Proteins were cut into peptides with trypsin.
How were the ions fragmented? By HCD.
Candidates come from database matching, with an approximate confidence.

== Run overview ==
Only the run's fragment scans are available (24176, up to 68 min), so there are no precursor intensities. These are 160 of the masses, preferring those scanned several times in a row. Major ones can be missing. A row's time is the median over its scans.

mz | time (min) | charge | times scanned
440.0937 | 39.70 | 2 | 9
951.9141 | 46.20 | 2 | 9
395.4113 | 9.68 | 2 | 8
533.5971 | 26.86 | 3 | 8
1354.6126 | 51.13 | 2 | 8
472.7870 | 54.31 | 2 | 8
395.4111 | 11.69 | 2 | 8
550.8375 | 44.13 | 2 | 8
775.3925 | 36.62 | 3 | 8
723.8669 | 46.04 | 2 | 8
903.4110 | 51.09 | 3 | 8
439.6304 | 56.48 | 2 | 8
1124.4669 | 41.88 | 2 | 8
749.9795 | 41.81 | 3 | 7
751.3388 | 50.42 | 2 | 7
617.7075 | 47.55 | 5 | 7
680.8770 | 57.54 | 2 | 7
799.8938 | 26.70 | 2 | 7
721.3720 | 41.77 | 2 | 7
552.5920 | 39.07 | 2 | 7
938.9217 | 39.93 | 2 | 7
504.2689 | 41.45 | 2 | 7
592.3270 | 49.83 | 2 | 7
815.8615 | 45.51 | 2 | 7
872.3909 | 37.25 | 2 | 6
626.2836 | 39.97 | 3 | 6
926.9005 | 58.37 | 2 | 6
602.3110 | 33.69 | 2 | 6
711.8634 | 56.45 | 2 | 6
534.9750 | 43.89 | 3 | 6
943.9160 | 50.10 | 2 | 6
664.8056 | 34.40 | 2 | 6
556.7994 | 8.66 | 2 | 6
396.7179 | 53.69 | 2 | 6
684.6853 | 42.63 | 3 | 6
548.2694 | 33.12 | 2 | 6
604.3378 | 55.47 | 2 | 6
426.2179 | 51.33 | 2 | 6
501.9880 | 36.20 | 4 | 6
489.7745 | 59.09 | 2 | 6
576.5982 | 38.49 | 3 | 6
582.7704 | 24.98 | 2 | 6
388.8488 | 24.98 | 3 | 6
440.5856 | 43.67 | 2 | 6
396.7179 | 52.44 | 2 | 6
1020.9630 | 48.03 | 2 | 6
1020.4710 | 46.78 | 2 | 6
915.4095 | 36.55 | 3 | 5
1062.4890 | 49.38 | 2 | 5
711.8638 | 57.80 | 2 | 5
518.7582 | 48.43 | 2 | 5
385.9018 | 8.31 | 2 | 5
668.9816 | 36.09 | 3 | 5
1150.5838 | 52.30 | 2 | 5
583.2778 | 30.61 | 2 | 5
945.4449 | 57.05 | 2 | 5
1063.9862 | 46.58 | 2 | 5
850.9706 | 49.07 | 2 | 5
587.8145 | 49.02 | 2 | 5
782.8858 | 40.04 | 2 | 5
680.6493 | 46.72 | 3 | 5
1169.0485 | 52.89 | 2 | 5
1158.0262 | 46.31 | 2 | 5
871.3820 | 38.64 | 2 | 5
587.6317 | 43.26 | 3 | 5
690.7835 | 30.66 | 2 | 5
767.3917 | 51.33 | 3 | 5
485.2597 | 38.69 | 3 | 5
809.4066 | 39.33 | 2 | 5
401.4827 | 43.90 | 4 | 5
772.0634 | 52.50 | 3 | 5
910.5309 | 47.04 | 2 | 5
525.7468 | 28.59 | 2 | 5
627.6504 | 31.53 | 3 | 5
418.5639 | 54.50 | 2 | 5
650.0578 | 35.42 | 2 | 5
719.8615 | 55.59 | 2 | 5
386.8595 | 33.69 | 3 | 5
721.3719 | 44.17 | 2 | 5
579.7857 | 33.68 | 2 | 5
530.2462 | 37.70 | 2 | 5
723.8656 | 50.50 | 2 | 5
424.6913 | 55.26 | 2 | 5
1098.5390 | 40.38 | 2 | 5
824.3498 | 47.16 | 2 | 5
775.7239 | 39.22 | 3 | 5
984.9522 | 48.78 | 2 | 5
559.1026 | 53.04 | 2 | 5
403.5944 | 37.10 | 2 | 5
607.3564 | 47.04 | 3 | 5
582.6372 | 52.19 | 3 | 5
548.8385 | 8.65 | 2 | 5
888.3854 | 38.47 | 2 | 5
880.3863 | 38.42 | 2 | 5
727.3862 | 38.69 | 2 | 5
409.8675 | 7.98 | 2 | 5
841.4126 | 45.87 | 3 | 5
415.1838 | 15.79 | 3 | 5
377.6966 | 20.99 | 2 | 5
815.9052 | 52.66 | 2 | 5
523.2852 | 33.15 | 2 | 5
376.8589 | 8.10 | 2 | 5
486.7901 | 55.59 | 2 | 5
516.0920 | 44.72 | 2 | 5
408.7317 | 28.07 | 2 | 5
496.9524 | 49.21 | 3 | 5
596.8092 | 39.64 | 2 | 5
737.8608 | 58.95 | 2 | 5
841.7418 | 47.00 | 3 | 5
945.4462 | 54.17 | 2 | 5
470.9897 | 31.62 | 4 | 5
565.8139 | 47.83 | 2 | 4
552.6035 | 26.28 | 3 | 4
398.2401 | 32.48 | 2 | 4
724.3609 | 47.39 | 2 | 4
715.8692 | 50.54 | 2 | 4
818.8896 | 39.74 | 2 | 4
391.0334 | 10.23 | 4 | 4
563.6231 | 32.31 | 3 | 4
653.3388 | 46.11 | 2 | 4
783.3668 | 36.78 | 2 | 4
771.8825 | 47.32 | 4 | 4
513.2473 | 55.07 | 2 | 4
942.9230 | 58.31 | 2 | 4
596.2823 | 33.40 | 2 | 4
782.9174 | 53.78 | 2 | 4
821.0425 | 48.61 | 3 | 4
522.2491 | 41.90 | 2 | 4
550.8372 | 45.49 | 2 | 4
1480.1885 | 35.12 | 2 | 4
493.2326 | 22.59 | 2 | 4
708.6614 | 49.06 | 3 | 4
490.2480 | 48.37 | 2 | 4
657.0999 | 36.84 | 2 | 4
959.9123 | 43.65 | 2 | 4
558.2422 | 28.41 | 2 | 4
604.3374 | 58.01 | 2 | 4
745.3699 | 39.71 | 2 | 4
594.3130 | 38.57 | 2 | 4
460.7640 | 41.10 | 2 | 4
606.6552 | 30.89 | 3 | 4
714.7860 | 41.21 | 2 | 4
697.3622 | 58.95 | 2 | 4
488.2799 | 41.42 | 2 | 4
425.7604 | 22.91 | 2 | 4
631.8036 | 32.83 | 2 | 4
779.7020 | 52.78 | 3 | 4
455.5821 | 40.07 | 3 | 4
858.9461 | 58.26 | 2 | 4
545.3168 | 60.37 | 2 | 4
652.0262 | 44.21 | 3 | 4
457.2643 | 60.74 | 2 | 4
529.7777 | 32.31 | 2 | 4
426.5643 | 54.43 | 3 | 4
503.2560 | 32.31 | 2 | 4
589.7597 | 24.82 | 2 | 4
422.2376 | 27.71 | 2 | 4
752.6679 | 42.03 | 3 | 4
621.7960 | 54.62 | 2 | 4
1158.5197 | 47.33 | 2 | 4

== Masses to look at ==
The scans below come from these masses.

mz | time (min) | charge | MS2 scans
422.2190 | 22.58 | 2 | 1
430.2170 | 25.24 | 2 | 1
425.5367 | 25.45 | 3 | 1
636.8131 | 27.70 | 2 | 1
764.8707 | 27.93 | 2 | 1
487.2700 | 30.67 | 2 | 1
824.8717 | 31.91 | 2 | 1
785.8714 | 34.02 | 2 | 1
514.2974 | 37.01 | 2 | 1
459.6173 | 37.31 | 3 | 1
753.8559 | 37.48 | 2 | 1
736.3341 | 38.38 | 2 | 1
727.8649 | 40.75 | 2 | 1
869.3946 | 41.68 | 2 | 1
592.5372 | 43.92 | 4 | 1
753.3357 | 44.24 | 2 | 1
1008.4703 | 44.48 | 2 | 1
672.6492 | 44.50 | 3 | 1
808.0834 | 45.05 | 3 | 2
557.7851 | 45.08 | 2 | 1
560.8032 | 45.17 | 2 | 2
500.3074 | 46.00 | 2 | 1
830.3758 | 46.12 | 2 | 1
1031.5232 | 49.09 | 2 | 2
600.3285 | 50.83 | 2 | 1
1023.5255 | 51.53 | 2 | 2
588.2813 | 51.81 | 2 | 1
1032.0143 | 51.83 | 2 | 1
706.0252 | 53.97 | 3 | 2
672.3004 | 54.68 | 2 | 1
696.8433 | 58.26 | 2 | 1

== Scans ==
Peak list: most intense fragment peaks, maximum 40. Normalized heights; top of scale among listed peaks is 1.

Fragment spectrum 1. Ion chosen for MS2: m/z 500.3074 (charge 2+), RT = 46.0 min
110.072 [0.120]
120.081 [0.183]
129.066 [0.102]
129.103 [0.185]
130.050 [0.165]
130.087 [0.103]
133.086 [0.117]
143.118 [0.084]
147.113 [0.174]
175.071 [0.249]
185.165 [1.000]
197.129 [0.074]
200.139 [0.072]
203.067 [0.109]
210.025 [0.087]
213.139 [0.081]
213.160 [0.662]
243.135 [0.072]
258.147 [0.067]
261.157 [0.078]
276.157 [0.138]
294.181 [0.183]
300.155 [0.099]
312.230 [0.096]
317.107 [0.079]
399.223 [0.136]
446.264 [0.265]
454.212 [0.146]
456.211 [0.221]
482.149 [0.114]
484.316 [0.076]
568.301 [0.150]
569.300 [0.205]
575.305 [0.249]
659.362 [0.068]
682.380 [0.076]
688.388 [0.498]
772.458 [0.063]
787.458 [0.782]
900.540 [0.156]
Possible sequences:
1. VLVLEGIEK 99%
Fragment matches:
| m/z | ion |
|---|---|
| 185.165 | a2 |
| 787.458 | y7 |
| 213.160 | b2 |
| 688.388 | y6 |
| 446.264 | y4 |
| 575.305 | y5 |
| 129.103 | y1-H2O |
| 147.113 | y1 |
| 900.540 | y8 |
| 276.157 | y2 |
| 399.223 | int VLEG |
| 130.087 | y1-NH3 |
| 300.155 | int LEG |
| 312.230 | b3 |
| 243.135 | int LE |
| 258.147 | y2-H2O |

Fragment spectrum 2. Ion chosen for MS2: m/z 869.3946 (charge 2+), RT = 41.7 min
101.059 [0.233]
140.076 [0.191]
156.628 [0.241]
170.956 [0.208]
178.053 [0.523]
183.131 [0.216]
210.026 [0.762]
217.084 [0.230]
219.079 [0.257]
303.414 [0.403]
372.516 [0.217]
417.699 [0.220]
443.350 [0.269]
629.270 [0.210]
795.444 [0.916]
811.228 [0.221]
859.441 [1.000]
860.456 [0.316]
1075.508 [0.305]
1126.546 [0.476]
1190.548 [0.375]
Possible sequences:
1. MSESLDSEPAM(ox)LAGGAR 90%
Fragment matches:
| m/z | ion |
|---|---|
| 859.441 | y9 |
| 795.444 | y9-CH4SO |
| 1126.546 | y12-CH4SO |
| 1190.548 | y12 |
| 1075.508 | y11 |
| 219.079 | b2 |

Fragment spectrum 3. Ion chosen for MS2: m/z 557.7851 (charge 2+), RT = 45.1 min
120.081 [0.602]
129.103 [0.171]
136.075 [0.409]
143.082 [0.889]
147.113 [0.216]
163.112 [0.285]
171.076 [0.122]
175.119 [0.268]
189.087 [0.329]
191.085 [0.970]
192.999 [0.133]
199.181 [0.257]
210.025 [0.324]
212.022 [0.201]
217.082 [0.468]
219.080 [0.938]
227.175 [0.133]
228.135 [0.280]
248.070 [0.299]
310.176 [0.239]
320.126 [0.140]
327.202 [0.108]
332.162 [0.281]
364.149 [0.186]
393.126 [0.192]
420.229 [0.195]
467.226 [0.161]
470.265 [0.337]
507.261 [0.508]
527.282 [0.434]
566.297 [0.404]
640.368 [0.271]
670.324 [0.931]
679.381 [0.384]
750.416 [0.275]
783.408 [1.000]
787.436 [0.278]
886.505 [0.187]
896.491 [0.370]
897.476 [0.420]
Possible sequences:
1. SMIIYSC(cam)LK 99%
Fragment matches:
| m/z | ion |
|---|---|
| 783.408 | y6 |
| 191.085 | a2 |
| 219.080 | b2 |
| 670.324 | y5 |
| 507.261 | y4 |
| 136.075 | imm(Y) |
| 896.491 | y7 |
| 332.162 | b3 |
| 147.113 | y1 |
| 420.229 | y3 |
| 129.103 | y1-H2O |

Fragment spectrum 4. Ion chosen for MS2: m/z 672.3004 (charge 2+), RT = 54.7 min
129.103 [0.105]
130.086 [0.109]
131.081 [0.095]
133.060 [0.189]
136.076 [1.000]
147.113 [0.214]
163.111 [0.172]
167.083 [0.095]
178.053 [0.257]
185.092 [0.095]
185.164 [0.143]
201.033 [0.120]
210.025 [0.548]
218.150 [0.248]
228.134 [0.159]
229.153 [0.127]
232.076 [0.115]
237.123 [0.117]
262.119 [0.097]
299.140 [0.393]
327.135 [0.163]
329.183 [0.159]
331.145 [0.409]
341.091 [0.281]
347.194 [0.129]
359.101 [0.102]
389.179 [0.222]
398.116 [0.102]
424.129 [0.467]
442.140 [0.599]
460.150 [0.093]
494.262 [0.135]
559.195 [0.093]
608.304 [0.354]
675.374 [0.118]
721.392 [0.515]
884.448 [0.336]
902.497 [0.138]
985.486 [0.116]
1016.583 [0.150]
Possible sequences:
1. C(pyrocam)GGTTYLNFEAK 75%
Fragment matches:
| m/z | ion |
|---|---|
| 136.076 | imm(Y) |
| 442.140 | b5-H2O |
| 721.392 | y6 |
| 608.304 | y5 |
| 884.448 | y7 |
| 341.091 | b4-H2O |
| 218.150 | y2 |
| 147.113 | y1 |
| 329.183 | y3-H2O |
| 228.134 | int LN |
| 494.262 | y4 |
| 347.194 | y3 |
| 201.033 | b2 |
| 130.086 | y1-NH3 |
| 129.103 | y1-H2O |
| 359.101 | b4 |
| 262.119 | int NF |
| 460.150 | b5 |

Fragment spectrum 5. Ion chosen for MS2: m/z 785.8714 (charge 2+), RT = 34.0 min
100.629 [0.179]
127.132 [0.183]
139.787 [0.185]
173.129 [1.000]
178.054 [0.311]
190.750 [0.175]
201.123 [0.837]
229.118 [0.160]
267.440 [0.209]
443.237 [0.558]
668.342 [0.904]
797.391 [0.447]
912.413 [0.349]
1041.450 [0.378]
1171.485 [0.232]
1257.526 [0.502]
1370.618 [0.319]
Possible sequences:
1. TVLSEEDEPQPNGR 99%
Fragment matches:
| m/z | ion |
|---|---|
| 173.129 | a2 |
| 668.342 | y6 |
| 201.123 | b2 |
| 443.237 | y4 |
| 1257.526 | y11 |
| 797.391 | y7 |
| 1041.450 | y9 |
| 912.413 | y8 |
| 1370.618 | y12 |

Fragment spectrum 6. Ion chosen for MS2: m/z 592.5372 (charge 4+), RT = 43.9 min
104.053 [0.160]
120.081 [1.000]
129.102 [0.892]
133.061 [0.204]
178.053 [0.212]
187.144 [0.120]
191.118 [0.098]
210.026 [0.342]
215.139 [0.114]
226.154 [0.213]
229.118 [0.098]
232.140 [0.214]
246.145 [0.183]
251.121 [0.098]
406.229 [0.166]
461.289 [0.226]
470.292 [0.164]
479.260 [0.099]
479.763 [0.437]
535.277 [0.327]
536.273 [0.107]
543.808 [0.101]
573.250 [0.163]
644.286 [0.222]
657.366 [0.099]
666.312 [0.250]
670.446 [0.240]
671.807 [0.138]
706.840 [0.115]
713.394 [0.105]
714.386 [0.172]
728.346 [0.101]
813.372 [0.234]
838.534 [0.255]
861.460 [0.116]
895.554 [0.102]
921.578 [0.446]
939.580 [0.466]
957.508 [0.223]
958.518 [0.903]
Possible sequences:
1. KEEGEAFAR(cit)EHGLVFMETSAK 30%
Fragment matches:
| m/z | ion |
|---|---|
| 120.081 | imm(F) |
| 129.102 | y1-H2O |
| 535.277 | y5 |
| 666.312 | y6 |
| 813.372 | y7 |
| 644.286 | b6 |
| 406.229 | y4 |
| 573.250 | b5 |
| 104.053 | imm(M) |
| 671.807 | b12(2+) |
| 728.346 | b13(2+) |

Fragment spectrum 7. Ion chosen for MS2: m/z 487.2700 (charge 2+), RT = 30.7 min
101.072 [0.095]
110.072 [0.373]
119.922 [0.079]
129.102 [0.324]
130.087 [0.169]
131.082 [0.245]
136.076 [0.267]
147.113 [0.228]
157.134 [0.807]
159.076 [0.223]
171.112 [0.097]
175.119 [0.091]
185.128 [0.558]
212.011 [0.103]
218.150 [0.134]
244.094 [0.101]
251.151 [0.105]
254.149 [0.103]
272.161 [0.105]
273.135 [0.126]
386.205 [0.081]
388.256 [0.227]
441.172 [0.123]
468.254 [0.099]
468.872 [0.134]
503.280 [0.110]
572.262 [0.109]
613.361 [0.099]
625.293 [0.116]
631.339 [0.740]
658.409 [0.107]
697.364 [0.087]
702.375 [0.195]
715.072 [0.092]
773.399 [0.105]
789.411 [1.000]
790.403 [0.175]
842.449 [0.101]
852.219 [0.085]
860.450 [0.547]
Possible sequences:
1. IASAGADGLAK 99%
Fragment matches:
| m/z | ion |
|---|---|
| 789.411 | y9 |
| 157.134 | a2 |
| 631.339 | y7 |
| 185.128 | b2 |
| 860.450 | y10 |
| 129.102 | y1-H2O |
| 131.082 | int AS-CO |
| 147.113 | y1 |
| 388.256 | y4 |
| 159.076 | int AS |
| 702.375 | y8 |
| 130.087 | y1-NH3 |
| 218.150 | y2 |
| 625.293 | b8-H2O |
| 503.280 | y5 |
| 272.161 | b3 |
| 254.149 | b3-H2O |
| 244.094 | int GAD |
| 171.112 | int GL |
| 386.205 | y9-H2O(2+) |

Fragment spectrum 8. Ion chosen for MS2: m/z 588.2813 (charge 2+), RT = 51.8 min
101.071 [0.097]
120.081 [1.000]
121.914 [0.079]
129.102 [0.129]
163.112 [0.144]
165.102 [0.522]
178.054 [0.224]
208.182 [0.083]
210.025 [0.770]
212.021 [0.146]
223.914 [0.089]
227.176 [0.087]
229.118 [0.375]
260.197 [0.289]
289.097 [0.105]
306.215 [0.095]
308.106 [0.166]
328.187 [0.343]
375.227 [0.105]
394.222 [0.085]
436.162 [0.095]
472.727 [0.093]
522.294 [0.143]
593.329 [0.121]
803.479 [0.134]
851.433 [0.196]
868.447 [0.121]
Possible sequences:
1. FC(cam)QFAFDLK 99%
Fragment matches:
| m/z | ion |
|---|---|
| 120.081 | imm(F) |
| 260.197 | y2 |
| 851.433 | y7-NH3 |
| 308.106 | b2 |
| 522.294 | y4 |
| 129.102 | y1-H2O |
| 868.447 | y7 |
| 593.329 | y5 |
| 375.227 | y3 |
| 101.071 | imm(Q) |
| 436.162 | b3 |

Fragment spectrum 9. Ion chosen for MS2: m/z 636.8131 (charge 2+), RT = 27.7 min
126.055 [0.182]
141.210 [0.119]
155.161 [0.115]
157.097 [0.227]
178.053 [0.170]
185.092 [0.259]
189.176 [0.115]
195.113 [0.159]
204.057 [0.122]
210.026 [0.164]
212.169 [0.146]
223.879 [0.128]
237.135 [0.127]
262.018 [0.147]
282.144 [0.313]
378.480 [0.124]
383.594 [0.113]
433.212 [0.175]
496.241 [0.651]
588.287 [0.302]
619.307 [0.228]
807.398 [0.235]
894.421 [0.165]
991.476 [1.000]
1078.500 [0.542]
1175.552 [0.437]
Possible sequences:
1. PPSPSSTSVGSGGR 99%
Fragment matches:
| m/z | ion |
|---|---|
| 991.476 | y11 |
| 496.241 | y11(2+) |
| 1078.500 | y12 |
| 1175.552 | y13 |
| 282.144 | b3 |
| 588.287 | y13(2+) |
| 185.092 | int PS |
| 807.398 | y9 |
| 619.307 | y7 |
| 157.097 | int VG |
| 433.212 | y5 |
| 894.421 | y10 |
| 195.113 | b2 |

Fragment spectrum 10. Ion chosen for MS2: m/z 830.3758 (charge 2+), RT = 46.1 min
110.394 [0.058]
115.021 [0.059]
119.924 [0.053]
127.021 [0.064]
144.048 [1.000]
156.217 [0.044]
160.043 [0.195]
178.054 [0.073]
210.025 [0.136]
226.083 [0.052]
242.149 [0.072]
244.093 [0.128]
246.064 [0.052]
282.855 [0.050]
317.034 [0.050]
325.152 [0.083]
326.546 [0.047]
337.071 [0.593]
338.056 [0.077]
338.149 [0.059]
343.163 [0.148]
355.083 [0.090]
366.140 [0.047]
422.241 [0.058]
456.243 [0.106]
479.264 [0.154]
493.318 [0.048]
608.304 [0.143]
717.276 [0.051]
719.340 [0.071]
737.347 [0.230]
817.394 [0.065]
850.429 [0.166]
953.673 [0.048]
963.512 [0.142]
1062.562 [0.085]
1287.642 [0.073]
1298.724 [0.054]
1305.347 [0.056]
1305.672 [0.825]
Possible sequences: no confident match

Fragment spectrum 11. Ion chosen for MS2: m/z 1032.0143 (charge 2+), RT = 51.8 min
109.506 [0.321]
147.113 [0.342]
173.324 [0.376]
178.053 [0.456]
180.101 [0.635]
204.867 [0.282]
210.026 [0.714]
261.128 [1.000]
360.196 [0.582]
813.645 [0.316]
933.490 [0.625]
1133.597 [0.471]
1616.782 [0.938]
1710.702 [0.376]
Possible sequences:
1. LM(ox)VSPDGDVTVTN(deam)DGATILK 80%
Fragment matches:
| m/z | ion |
|---|---|
| 261.128 | b2 |
| 933.490 | y9 |
| 360.196 | b3 |
| 1133.597 | y11 |
| 147.113 | y1 |

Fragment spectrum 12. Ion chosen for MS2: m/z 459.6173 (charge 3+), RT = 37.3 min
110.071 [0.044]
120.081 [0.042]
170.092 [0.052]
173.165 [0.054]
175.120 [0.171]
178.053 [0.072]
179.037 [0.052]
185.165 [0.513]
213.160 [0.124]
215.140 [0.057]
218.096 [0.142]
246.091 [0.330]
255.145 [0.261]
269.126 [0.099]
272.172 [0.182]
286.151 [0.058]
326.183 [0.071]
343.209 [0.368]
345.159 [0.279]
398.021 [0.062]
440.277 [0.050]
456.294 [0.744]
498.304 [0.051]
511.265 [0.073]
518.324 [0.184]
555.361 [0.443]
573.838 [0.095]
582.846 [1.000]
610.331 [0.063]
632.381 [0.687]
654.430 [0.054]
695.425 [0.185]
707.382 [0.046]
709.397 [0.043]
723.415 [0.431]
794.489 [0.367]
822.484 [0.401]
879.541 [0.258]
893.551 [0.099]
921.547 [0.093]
Possible sequences:
1. LVERPGAVVLAPR 99%
Fragment matches:
| m/z | ion |
|---|---|
| 582.846 | y11(2+) |
| 456.294 | y4 |
| 632.381 | y12(2+) |
| 185.165 | a2 |
| 555.361 | y5 |
| 723.415 | b7 |
| 822.484 | b8 |
| 343.209 | y3 |
| 794.489 | a8 |
| 255.145 | y2-NH3 |
| 879.541 | y9 |
| 695.425 | a7 |
| 518.324 | y10(2+) |
| 272.172 | y2 |
| 175.120 | y1 |
| 213.160 | b2 |
| 893.551 | a9 |
| 573.838 | y11-H2O(2+) |
| 921.547 | b9 |
| 326.183 | y3-NH3 |
| 286.151 | int ER |
| 654.430 | y6 |
| 498.304 | b4 |
| 440.277 | y9(2+) |

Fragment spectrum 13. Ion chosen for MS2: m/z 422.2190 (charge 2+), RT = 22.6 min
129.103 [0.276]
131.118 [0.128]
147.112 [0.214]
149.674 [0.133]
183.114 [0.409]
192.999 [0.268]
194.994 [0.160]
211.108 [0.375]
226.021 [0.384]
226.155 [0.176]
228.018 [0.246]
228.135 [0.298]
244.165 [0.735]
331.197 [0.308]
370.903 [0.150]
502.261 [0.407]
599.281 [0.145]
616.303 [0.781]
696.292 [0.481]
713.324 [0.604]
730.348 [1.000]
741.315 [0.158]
Possible sequences:
1. LNNGNSPK 99%
Fragment matches:
| m/z | ion |
|---|---|
| 730.348 | y7 |
| 616.303 | y6 |
| 244.165 | y2 |
| 713.324 | y7-NH3 |
| 502.261 | y5 |
| 211.108 | b2-NH3 |
| 331.197 | y3 |
| 228.135 | b2 |
| 129.103 | y1-H2O |
| 147.112 | y1 |
| 226.155 | y2-H2O |
| 599.281 | y6-NH3 |

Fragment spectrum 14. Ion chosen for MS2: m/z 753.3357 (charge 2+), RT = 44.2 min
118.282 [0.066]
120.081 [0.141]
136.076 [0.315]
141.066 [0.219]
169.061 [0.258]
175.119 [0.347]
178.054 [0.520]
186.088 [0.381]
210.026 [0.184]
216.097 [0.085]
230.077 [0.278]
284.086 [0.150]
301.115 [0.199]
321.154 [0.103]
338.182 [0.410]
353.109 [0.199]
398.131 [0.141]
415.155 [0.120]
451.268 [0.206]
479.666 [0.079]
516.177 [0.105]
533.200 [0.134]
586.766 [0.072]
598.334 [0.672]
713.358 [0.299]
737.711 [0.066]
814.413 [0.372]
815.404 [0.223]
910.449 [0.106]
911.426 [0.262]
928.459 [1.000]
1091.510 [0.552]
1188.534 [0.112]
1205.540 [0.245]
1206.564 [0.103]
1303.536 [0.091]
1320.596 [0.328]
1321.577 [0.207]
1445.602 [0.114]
Possible sequences:
1. ANDNYNTDFIYR 99%
Fragment matches:
| m/z | ion |
|---|---|
| 928.459 | y7 |
| 598.334 | y4 |
| 1091.510 | y8 |
| 338.182 | y2 |
| 186.088 | b2 |
| 814.413 | y6 |
| 175.119 | y1 |
| 1320.596 | y10 |
| 136.076 | imm(Y) |
| 713.358 | y5 |
| 230.077 | int ND |
| 911.426 | y7-NH3 |
| 169.061 | b2-NH3 |
| 1205.540 | y9 |
| 451.268 | y3 |
| 301.115 | b3 |
| 284.086 | b3-NH3 |
| 398.131 | b4-NH3 |
| 120.081 | imm(F) |
| 415.155 | b4 |
| 1188.534 | y9-NH3 |
| 910.449 | y7-H2O |
| 321.154 | y2-NH3 |
| 1303.536 | y10-NH3 |
| 216.097 | int NT |

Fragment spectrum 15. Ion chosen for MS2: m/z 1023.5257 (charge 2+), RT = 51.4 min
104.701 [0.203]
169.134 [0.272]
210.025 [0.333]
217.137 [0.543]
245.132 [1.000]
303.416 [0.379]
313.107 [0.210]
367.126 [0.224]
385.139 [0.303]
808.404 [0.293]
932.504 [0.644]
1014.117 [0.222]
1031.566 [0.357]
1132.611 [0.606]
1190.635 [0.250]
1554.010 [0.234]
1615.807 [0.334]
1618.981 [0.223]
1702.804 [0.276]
Possible sequences:
1. LMVSPDGDVTVTNDGATILK 90%
Fragment matches:
| m/z | ion |
|---|---|
| 245.132 | b2 |
| 932.504 | y9 |
| 1132.611 | y11 |
| 217.137 | a2 |
| 1031.566 | y10 |
| 1615.807 | y16 |
| 808.404 | y16(2+) |

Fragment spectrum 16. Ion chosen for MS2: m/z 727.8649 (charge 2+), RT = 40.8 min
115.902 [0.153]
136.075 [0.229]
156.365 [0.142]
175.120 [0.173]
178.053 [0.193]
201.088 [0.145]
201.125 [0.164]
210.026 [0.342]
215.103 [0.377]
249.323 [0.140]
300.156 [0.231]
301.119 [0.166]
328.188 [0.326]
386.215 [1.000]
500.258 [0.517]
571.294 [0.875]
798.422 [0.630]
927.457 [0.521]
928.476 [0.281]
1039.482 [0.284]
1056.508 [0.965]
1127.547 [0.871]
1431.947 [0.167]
Possible sequences:
1. VDLAEENLANPNR 99%
Fragment matches:
| m/z | ion |
|---|---|
| 386.215 | y3 |
| 1056.508 | y9 |
| 571.294 | y5 |
| 1127.547 | y10 |
| 798.422 | y7 |
| 927.457 | y8 |
| 500.258 | y4 |
| 215.103 | b2 |
| 328.188 | b3 |
| 1039.482 | y9-NH3 |
| 300.156 | int DLA |
| 175.120 | y1 |
| 201.088 | int AE |

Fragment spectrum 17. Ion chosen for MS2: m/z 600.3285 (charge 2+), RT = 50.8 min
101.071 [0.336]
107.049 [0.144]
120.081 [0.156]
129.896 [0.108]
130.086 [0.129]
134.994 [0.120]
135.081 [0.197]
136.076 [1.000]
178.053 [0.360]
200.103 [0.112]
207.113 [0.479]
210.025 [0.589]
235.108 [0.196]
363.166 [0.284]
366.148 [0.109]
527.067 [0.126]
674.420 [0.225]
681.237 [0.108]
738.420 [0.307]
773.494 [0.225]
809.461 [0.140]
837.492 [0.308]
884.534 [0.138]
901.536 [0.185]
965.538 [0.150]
Possible sequences:
1. YAQVAM(ox)FLLK 90%
Fragment matches:
| m/z | ion |
|---|---|
| 136.076 | imm(Y) |
| 207.113 | a2 |
| 101.071 | imm(Q) |
| 837.492 | y7 |
| 738.420 | y6 |
| 363.166 | b3 |
| 773.494 | y7-CH4SO |
| 674.420 | y6-CH4SO |
| 235.108 | b2 |
| 120.081 | imm(F) |
| 965.538 | y8 |
| 130.086 | y1-NH3 |
| 200.103 | int AQ |
| 366.148 | int AM(ox)F |

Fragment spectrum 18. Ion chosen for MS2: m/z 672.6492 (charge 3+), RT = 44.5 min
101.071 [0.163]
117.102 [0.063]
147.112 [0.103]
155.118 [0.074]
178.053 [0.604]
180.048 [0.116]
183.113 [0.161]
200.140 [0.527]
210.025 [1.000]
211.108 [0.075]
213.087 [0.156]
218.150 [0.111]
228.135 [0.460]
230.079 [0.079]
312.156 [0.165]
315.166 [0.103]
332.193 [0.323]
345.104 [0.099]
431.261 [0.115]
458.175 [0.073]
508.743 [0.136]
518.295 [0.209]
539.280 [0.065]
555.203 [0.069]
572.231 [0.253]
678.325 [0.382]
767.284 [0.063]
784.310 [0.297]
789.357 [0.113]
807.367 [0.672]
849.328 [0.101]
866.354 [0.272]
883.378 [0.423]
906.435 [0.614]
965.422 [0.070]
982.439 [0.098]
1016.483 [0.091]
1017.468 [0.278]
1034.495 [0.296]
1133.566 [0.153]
Possible sequences:
1. NLNDDPDVVQVEC(cam)SVNAK 99%
Fragment matches:
| m/z | ion |
|---|---|
| 807.367 | y7 |
| 906.435 | y8 |
| 200.140 | a2 |
| 228.135 | b2 |
| 883.378 | b8 |
| 678.325 | y6 |
| 332.193 | y3 |
| 784.310 | b7 |
| 1034.495 | y9 |
| 1017.468 | y9-NH3 |
| 866.354 | b8-NH3 |
| 572.231 | b5 |
| 518.295 | y5 |
| 312.156 | int PDV |
| 101.071 | imm(Q) |
| 213.087 | int DP |
| 1133.566 | y10 |
| 508.743 | y9-H2O(2+) |
| 431.261 | y4 |
| 789.357 | y7-H2O |
| 218.150 | y2 |
| 315.166 | y3-NH3 |
| 147.112 | y1 |
| 345.104 | int NDD |
| 982.439 | b9 |
| 1016.483 | y9-H2O |
| 230.079 | int ND |
| 211.108 | b2-NH3 |
| 965.422 | b9-NH3 |
| 555.203 | b5-NH3 |
| 539.280 | int PDVVQ |
| 767.284 | b7-NH3 |

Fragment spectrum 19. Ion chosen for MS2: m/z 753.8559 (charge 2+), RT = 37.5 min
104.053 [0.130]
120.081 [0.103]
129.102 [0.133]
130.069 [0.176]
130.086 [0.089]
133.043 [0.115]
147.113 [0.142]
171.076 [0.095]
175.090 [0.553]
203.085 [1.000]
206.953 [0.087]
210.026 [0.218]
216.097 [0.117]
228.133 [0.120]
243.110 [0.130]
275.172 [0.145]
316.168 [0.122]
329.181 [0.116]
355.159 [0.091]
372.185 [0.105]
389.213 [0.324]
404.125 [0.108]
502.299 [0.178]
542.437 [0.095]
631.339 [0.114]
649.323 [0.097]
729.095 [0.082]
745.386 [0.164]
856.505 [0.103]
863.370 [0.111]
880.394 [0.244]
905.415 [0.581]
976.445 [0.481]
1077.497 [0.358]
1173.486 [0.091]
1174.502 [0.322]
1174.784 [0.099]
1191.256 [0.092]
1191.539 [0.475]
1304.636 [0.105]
Possible sequences:
1. MAINTAC(cam)NELNQK 99%
Fragment matches:
| m/z | ion |
|---|---|
| 203.085 | b2 |
| 905.415 | y7 |
| 175.090 | a2 |
| 976.445 | y8 |
| 1191.539 | y10 |
| 1077.497 | y9 |
| 389.213 | y3 |
| 1174.502 | y10-NH3 |
| 502.299 | y4 |
| 745.386 | y6 |
| 275.172 | y2 |
| 147.113 | y1 |
| 129.102 | y1-H2O |
| 243.110 | int NQ |
| 104.053 | imm(M) |
| 316.168 | b3 |
| 228.133 | int IN |
| 216.097 | int NT |
| 329.181 | int INT |
| 133.043 | imm(C(cam)) |
| 631.339 | y5 |
| 404.125 | int C(cam)NE |
| 1304.636 | y11 |
| 372.185 | y3-NH3 |
| 130.086 | y1-NH3 |

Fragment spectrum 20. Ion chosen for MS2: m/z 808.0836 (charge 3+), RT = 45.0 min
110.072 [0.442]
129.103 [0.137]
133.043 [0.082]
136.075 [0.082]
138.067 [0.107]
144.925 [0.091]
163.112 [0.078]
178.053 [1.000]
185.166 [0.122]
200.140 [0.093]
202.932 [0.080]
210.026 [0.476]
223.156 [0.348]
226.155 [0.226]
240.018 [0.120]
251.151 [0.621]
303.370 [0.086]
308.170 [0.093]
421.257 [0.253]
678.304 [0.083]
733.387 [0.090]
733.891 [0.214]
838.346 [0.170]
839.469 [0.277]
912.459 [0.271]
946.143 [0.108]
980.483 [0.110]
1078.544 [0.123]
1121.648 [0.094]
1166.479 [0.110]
Possible sequences:
1. HLGIPKPFGPVIN(deam)GRC(cam)C(cam)LEEK 80%
Fragment matches:
| m/z | ion |
|---|---|
| 251.151 | b2 |
| 110.072 | imm(H) |
| 223.156 | a2 |
| 421.257 | b4 |
| 838.346 | y6 |
| 129.103 | y1-H2O |
| 1166.479 | y9 |
| 308.170 | b3 |
| 678.304 | y5 |
| 133.043 | imm(C(cam)) |

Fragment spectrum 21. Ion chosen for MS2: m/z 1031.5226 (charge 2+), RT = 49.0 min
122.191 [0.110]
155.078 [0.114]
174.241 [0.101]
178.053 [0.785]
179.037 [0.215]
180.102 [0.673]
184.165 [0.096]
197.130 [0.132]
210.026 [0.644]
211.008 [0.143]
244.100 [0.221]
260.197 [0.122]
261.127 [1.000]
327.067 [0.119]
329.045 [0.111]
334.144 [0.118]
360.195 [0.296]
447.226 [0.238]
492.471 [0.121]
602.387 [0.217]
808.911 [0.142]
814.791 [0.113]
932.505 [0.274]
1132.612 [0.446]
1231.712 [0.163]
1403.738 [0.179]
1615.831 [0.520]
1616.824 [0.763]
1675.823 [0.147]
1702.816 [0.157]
Compared with scan 15, the neutral mass is about 15.99 Da heavier. Shared peaks include that scan's y9, y11 and y16. Shifted by that mass: scan 15's b2 to 261.127.
Possible sequences:
1. LM(ox)VSPDGDVTVTNDGATILK 90%
Fragment matches:
| m/z | ion |
|---|---|
| 261.127 | b2 |
| 1616.824 | y16 iso1 |
| 1615.831 | y16 |
| 1132.612 | y11 |
| 360.195 | b3 |
| 932.505 | y9 |
| 447.226 | b4 |
| 602.387 | y6 |
| 1403.738 | y14 |
| 197.130 | b2-CH4SO |
| 260.197 | y2 |
| 334.144 | int M(ox)VS |

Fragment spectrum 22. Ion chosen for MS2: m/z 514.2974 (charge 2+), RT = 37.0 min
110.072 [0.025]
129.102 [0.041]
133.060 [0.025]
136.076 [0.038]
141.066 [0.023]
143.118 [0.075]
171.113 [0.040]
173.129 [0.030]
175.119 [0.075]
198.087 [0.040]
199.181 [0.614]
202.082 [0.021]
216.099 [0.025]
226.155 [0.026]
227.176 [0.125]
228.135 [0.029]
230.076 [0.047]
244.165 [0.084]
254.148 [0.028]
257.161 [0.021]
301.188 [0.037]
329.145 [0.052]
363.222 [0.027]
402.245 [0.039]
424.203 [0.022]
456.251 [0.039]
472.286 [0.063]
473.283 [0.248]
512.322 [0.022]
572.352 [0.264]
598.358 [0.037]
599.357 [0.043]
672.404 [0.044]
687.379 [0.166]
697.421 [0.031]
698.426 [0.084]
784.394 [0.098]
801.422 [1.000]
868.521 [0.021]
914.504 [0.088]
Possible sequences:
1. LINDVAQVR 99%
Fragment matches:
| m/z | ion |
|---|---|
| 801.422 | y7 |
| 199.181 | a2 |
| 572.352 | y5 |
| 473.283 | y4 |
| 687.379 | y6 |
| 227.176 | b2 |
| 784.394 | y7-NH3 |
| 914.504 | y8 |
| 175.119 | y1 |
| 143.118 | int VA-CO |
| 329.145 | int NDV |
| 230.076 | int ND |
| 171.113 | int VA |
| 402.245 | y3 |
| 228.135 | int IN |
| 202.082 | int ND-CO |
| 257.161 | y2-NH3 |

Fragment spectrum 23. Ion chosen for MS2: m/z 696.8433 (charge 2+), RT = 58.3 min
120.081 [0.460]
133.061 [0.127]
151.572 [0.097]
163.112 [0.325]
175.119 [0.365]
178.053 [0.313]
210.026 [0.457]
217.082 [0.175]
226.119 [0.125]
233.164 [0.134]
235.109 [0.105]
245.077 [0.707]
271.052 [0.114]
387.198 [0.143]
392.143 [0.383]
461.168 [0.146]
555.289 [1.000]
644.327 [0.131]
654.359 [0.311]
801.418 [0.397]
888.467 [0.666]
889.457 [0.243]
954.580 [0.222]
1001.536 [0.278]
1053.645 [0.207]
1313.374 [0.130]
Possible sequences:
1. DEFLSFVPAPDR 99%
Fragment matches:
| m/z | ion |
|---|---|
| 555.289 | y5 |
| 245.077 | b2 |
| 888.467 | y8 |
| 120.081 | imm(F) |
| 801.418 | y7 |
| 392.143 | b3 |
| 175.119 | y1 |
| 654.359 | y6 |
| 1001.536 | y9 |
| 217.082 | a2 |
| 387.198 | y3 |
| 235.109 | int SF |

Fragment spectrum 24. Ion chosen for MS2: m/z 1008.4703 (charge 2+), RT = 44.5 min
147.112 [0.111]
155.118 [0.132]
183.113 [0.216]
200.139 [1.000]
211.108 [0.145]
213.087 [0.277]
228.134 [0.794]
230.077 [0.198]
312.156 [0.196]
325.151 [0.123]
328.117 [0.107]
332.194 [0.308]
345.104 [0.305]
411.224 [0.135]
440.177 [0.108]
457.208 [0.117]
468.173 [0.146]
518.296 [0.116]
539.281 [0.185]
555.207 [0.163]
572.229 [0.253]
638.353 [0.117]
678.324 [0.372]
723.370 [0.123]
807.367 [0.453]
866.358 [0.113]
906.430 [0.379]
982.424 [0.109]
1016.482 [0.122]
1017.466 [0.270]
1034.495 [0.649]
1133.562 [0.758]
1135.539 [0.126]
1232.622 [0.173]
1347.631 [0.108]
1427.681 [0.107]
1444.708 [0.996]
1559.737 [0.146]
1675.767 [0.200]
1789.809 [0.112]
Same neutral mass as scan 18, in a different charge state and at about the same time. The peaks in common include that scan's y1, y3, y5, y6, y7, y8, y9 and y10.
Possible sequences:
1. NLNDDPDVVQVEC(cam)SVNAK 99%
Fragment matches:
| m/z | ion |
|---|---|
| 200.139 | a2 |
| 1444.708 | y13 |
| 228.134 | b2 |
| 1133.562 | y10 |
| 1034.495 | y9 |
| 807.367 | y7 |
| 906.430 | y8 |
| 678.324 | y6 |
| 332.194 | y3 |
| 345.104 | int NDD |
| 213.087 | int DP |
| 1017.466 | y9-NH3 |
| 572.229 | b5 |
| 230.077 | int ND |
| 312.156 | int PDV |
| 539.281 | int PDVVQ |
| 1232.622 | y11 |
| 555.207 | b5-NH3 |
| 1559.737 | y14 |
| 211.108 | b2-NH3 |
| 411.224 | int PDVV |
| 325.151 | b3-NH3 |
| 1016.482 | y9-H2O |
| 457.208 | b4 |
| 638.353 | int PDVVQV |
| 518.296 | y5 |
| 866.358 | b8-NH3 |
| 147.112 | y1 |
| 440.177 | b4-NH3 |
| 328.117 | int DDP |
| 1427.681 | y13-NH3 |

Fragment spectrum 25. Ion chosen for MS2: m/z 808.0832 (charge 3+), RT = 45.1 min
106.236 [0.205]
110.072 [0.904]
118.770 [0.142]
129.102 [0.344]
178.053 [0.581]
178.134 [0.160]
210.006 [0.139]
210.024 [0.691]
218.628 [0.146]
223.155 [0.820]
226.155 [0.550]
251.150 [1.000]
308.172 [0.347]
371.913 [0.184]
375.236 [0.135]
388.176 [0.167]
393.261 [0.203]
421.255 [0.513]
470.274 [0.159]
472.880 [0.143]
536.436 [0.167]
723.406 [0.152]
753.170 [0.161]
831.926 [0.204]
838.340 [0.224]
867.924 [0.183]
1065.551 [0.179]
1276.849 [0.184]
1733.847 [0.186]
Possible sequences:
1. HLGIPKPFGPVIN(deam)GRC(cam)C(cam)LEEK 60%
Fragment matches:
| m/z | ion |
|---|---|
| 251.150 | b2 |
| 110.072 | imm(H) |
| 223.155 | a2 |
| 226.155 | int PK |
| 421.255 | b4 |
| 308.172 | b3 |
| 129.102 | y1-H2O |
| 838.340 | y6 |
| 393.261 | a4 |
| 1065.551 | b19-NH3(2+) |
| 388.176 | y3-NH3 |
| 470.274 | int PKPF |

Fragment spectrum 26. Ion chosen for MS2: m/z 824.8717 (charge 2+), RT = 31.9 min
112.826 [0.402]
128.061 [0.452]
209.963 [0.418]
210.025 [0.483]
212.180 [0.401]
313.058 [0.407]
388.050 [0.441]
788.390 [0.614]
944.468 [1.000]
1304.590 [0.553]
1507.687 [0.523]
Possible sequences:
1. AGSESGSEGVAEGADVAR 60%
Fragment matches:
| m/z | ion |
|---|---|
| 944.468 | y10 |
| 788.390 | y8 |
| 1304.590 | y14 |

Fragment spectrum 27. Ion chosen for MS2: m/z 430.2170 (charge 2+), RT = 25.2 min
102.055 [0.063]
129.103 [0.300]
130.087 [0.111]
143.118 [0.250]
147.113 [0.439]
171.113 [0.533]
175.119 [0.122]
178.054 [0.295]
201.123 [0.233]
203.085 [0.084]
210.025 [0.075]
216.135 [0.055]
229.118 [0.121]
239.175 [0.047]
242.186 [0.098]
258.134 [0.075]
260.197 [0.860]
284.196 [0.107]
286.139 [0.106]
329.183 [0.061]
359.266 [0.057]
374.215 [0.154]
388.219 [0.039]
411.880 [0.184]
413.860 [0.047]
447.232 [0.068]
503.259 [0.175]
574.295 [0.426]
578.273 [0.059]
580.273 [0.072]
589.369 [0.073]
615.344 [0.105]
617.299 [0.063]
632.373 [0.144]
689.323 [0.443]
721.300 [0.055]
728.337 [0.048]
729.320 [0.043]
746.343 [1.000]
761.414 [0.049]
Possible sequences:
1. LGDAEQAR 99%
Fragment matches:
| m/z | ion |
|---|---|
| 746.343 | y7 |
| 171.113 | b2 |
| 689.323 | y6 |
| 574.295 | y5 |
| 143.118 | a2 |
| 503.259 | y4 |
| 374.215 | y3 |
| 175.119 | y1 |
| 286.139 | b3 |
| 102.055 | imm(E) |
| 728.337 | y7-H2O |
| 729.320 | y7-NH3 |

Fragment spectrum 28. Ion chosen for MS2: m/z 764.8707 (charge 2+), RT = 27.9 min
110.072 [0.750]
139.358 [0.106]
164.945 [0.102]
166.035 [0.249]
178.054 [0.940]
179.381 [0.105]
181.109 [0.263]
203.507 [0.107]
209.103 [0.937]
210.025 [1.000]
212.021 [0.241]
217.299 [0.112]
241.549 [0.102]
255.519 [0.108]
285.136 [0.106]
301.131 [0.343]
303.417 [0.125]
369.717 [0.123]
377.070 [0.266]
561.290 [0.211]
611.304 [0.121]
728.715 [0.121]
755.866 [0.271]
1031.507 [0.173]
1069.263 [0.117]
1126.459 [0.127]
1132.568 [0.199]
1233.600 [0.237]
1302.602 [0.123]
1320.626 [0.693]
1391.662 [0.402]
Possible sequences:
1. HASTTLNQDEAVSR 99%
Fragment matches:
| m/z | ion |
|---|---|
| 209.103 | b2 |
| 110.072 | imm(H) |
| 1320.626 | y12 |
| 1391.662 | y13 |
| 755.866 | parent-H2O(2+) |
| 181.109 | a2 |
| 1233.600 | y11 |
| 561.290 | y5 |
| 1132.568 | y10 |
| 1031.507 | y9 |
| 1302.602 | y12-H2O |
| 611.304 | b6 |

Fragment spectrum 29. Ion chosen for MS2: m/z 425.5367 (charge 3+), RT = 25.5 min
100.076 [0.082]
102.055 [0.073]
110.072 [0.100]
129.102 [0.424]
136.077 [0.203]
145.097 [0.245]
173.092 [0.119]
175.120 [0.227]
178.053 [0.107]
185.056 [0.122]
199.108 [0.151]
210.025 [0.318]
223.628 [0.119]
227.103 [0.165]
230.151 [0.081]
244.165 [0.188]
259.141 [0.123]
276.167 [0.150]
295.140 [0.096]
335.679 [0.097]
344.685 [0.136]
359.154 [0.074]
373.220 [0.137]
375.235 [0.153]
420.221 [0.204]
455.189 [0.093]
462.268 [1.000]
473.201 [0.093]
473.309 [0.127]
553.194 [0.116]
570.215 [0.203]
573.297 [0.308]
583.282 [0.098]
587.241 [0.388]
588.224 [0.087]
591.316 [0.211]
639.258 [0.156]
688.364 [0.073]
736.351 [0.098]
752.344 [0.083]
Possible sequences:
1. DDKNNPESVTR 99%
Fragment matches:
| m/z | ion |
|---|---|
| 462.268 | y4 |
| 587.241 | b5 |
| 573.297 | y5-H2O |
| 175.120 | y1 |
| 591.316 | y5 |
| 570.215 | b5-NH3 |
| 227.103 | int PE |
| 375.235 | y3 |
| 199.108 | int PE-CO |
| 276.167 | y2 |
| 344.685 | y6(2+) |
| 259.141 | y2-NH3 |
| 335.679 | y6-H2O(2+) |
| 473.201 | b4 |
| 455.189 | b4-H2O |
| 359.154 | b3 |
| 688.364 | y6 |
| 102.055 | imm(E) |

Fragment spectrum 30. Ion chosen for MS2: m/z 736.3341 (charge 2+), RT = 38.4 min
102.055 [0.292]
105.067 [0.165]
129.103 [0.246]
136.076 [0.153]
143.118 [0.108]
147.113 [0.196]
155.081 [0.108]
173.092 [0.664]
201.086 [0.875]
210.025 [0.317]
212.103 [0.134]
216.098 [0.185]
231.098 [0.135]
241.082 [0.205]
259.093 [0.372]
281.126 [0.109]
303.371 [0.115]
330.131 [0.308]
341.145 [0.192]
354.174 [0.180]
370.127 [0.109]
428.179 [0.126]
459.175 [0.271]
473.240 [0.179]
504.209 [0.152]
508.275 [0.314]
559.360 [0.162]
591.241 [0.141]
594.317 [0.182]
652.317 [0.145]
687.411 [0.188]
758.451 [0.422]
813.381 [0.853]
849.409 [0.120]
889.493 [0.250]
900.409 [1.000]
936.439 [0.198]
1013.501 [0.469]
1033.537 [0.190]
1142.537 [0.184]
Possible sequences:
1. AEEEISPNEYYK 99%
Fragment matches:
| m/z | ion |
|---|---|
| 900.409 | y7 |
| 201.086 | b2 |
| 813.381 | y6 |
| 173.092 | a2 |
| 1013.501 | y8 |
| 259.093 | int EE |
| 330.131 | b3 |
| 102.055 | imm(E) |
| 459.175 | b4 |
| 129.103 | y1-H2O |
| 241.082 | int EE-H2O |
| 147.113 | y1 |
| 341.145 | int PNE |
| 1142.537 | y9 |
| 473.240 | y3 |
| 136.076 | imm(Y) |
| 504.209 | int PNEY |
| 231.098 | int EE-CO |
| 212.103 | int PN |
| 428.179 | int SPNE |

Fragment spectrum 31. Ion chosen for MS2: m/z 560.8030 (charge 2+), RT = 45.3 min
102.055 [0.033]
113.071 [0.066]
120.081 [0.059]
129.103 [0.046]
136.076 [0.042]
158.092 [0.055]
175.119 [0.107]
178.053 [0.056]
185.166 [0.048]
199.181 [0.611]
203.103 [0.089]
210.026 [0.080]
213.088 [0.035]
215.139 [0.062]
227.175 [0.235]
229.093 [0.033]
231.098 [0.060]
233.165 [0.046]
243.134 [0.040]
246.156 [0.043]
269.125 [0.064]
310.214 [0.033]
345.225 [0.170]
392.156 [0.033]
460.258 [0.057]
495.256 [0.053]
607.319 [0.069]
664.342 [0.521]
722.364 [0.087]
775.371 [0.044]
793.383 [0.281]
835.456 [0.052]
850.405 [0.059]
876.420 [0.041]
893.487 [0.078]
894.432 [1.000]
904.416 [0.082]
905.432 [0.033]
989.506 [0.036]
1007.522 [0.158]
Possible sequences:
1. ILTEGFDVAR 99%
Fragment matches:
| m/z | ion |
|---|---|
| 894.432 | y8 |
| 199.181 | a2 |
| 664.342 | y6 |
| 793.383 | y7 |
| 227.175 | b2 |
| 345.225 | y3 |
| 1007.522 | y9 |
| 175.119 | y1 |
| 203.103 | int TE-CO |
| 607.319 | y5 |
| 215.139 | int LT |
| 231.098 | int TE |
| 120.081 | imm(F) |
| 158.092 | y1-NH3 |
| 495.256 | y9-H2O(2+) |
| 775.371 | y7-H2O |
| 246.156 | y2 |
| 876.420 | y8-H2O |
| 989.506 | y9-H2O |
| 213.088 | int TE-H2O |
| 102.055 | imm(E) |
| 310.214 | b3-H2O |

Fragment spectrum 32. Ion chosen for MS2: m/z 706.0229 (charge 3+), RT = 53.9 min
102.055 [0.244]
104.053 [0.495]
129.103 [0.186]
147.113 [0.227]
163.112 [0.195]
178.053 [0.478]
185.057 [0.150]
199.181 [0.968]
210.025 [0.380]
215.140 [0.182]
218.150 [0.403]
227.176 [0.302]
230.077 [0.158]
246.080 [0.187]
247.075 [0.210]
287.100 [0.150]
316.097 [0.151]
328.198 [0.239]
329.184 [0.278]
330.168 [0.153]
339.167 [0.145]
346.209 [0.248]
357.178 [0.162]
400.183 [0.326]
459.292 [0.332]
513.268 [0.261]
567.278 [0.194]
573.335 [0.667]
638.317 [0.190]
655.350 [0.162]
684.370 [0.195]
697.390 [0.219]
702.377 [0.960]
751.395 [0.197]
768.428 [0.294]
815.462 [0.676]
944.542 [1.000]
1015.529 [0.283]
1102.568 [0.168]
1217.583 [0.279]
Possible sequences:
1. IINDGLAAMDSAELENLQAK 99%
Fragment matches:
| m/z | ion |
|---|---|
| 199.181 | a2 |
| 702.377 | y6 |
| 815.462 | y7 |
| 573.335 | y5 |
| 104.053 | imm(M) |
| 218.150 | y2 |
| 459.292 | y4 |
| 400.183 | int INDG |
| 227.176 | b2 |
| 768.428 | b8 |
| 1015.529 | y9 |
| 329.184 | y3-NH3 |
| 513.268 | b5 |
| 346.209 | y3 |
| 102.055 | imm(E) |
| 328.198 | y3-H2O |
| 147.113 | y1 |
| 697.390 | b7 |
| 247.075 | int MD |
| 751.395 | b8-NH3 |
| 684.370 | y6-H2O |
| 129.103 | y1-H2O |
| 1102.568 | y10 |
| 357.178 | int LEN |
| 230.077 | int ND |
| 287.100 | int NDG |
| 339.167 | int LEN-H2O |

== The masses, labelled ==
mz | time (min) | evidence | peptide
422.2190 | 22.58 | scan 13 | LNNGNSPK
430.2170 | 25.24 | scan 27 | LGDAEQAR
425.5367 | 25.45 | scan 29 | DDKNNPESVTR
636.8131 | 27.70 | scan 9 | PPSPSSTSVGSGGR
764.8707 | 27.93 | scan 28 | HASTTLNQDEAVSR
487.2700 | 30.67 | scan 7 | IASAGADGLAK
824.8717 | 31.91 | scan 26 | AGSESGSEGVAEGADVAR (uncertain)
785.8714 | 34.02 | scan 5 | TVLSEEDEPQPNGR
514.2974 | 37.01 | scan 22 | LINDVAQVR
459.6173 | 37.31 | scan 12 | LVERPGAVVLAPR
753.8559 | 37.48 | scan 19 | MAINTAC(cam)NELNQK
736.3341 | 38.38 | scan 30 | AEEEISPNEYYK
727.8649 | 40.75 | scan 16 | VDLAEENLANPNR
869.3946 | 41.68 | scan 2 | MSESLDSEPAM(ox)LAGGAR
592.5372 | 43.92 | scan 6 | KEEGEAFAR(cit)EHGLVFMETSAK (only a guess)
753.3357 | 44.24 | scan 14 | ANDNYNTDFIYR
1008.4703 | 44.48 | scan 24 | NLNDDPDVVQVEC(cam)SVNAK
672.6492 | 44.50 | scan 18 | NLNDDPDVVQVEC(cam)SVNAK
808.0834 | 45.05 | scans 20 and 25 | HLGIPKPFGPVIN(deam)GRC(cam)C(cam)LEEK (uncertain)
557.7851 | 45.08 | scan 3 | SMIIYSC(cam)LK
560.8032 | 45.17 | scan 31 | ILTEGFDVAR
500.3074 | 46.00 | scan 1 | VLVLEGIEK
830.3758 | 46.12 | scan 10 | unknown
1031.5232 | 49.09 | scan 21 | LM(ox)VSPDGDVTVTNDGATILK
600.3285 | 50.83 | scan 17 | YAQVAM(ox)FLLK
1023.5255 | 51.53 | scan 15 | LMVSPDGDVTVTNDGATILK
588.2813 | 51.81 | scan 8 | FC(cam)QFAFDLK
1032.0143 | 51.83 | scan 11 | LM(ox)VSPDGDVTVTN(deam)DGATILK (uncertain)
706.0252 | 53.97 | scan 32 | IINDGLAAMDSAELENLQAK
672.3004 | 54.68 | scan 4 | C(pyrocam)GGTTYLNFEAK (uncertain)
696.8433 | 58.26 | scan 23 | DEFLSFVPAPDR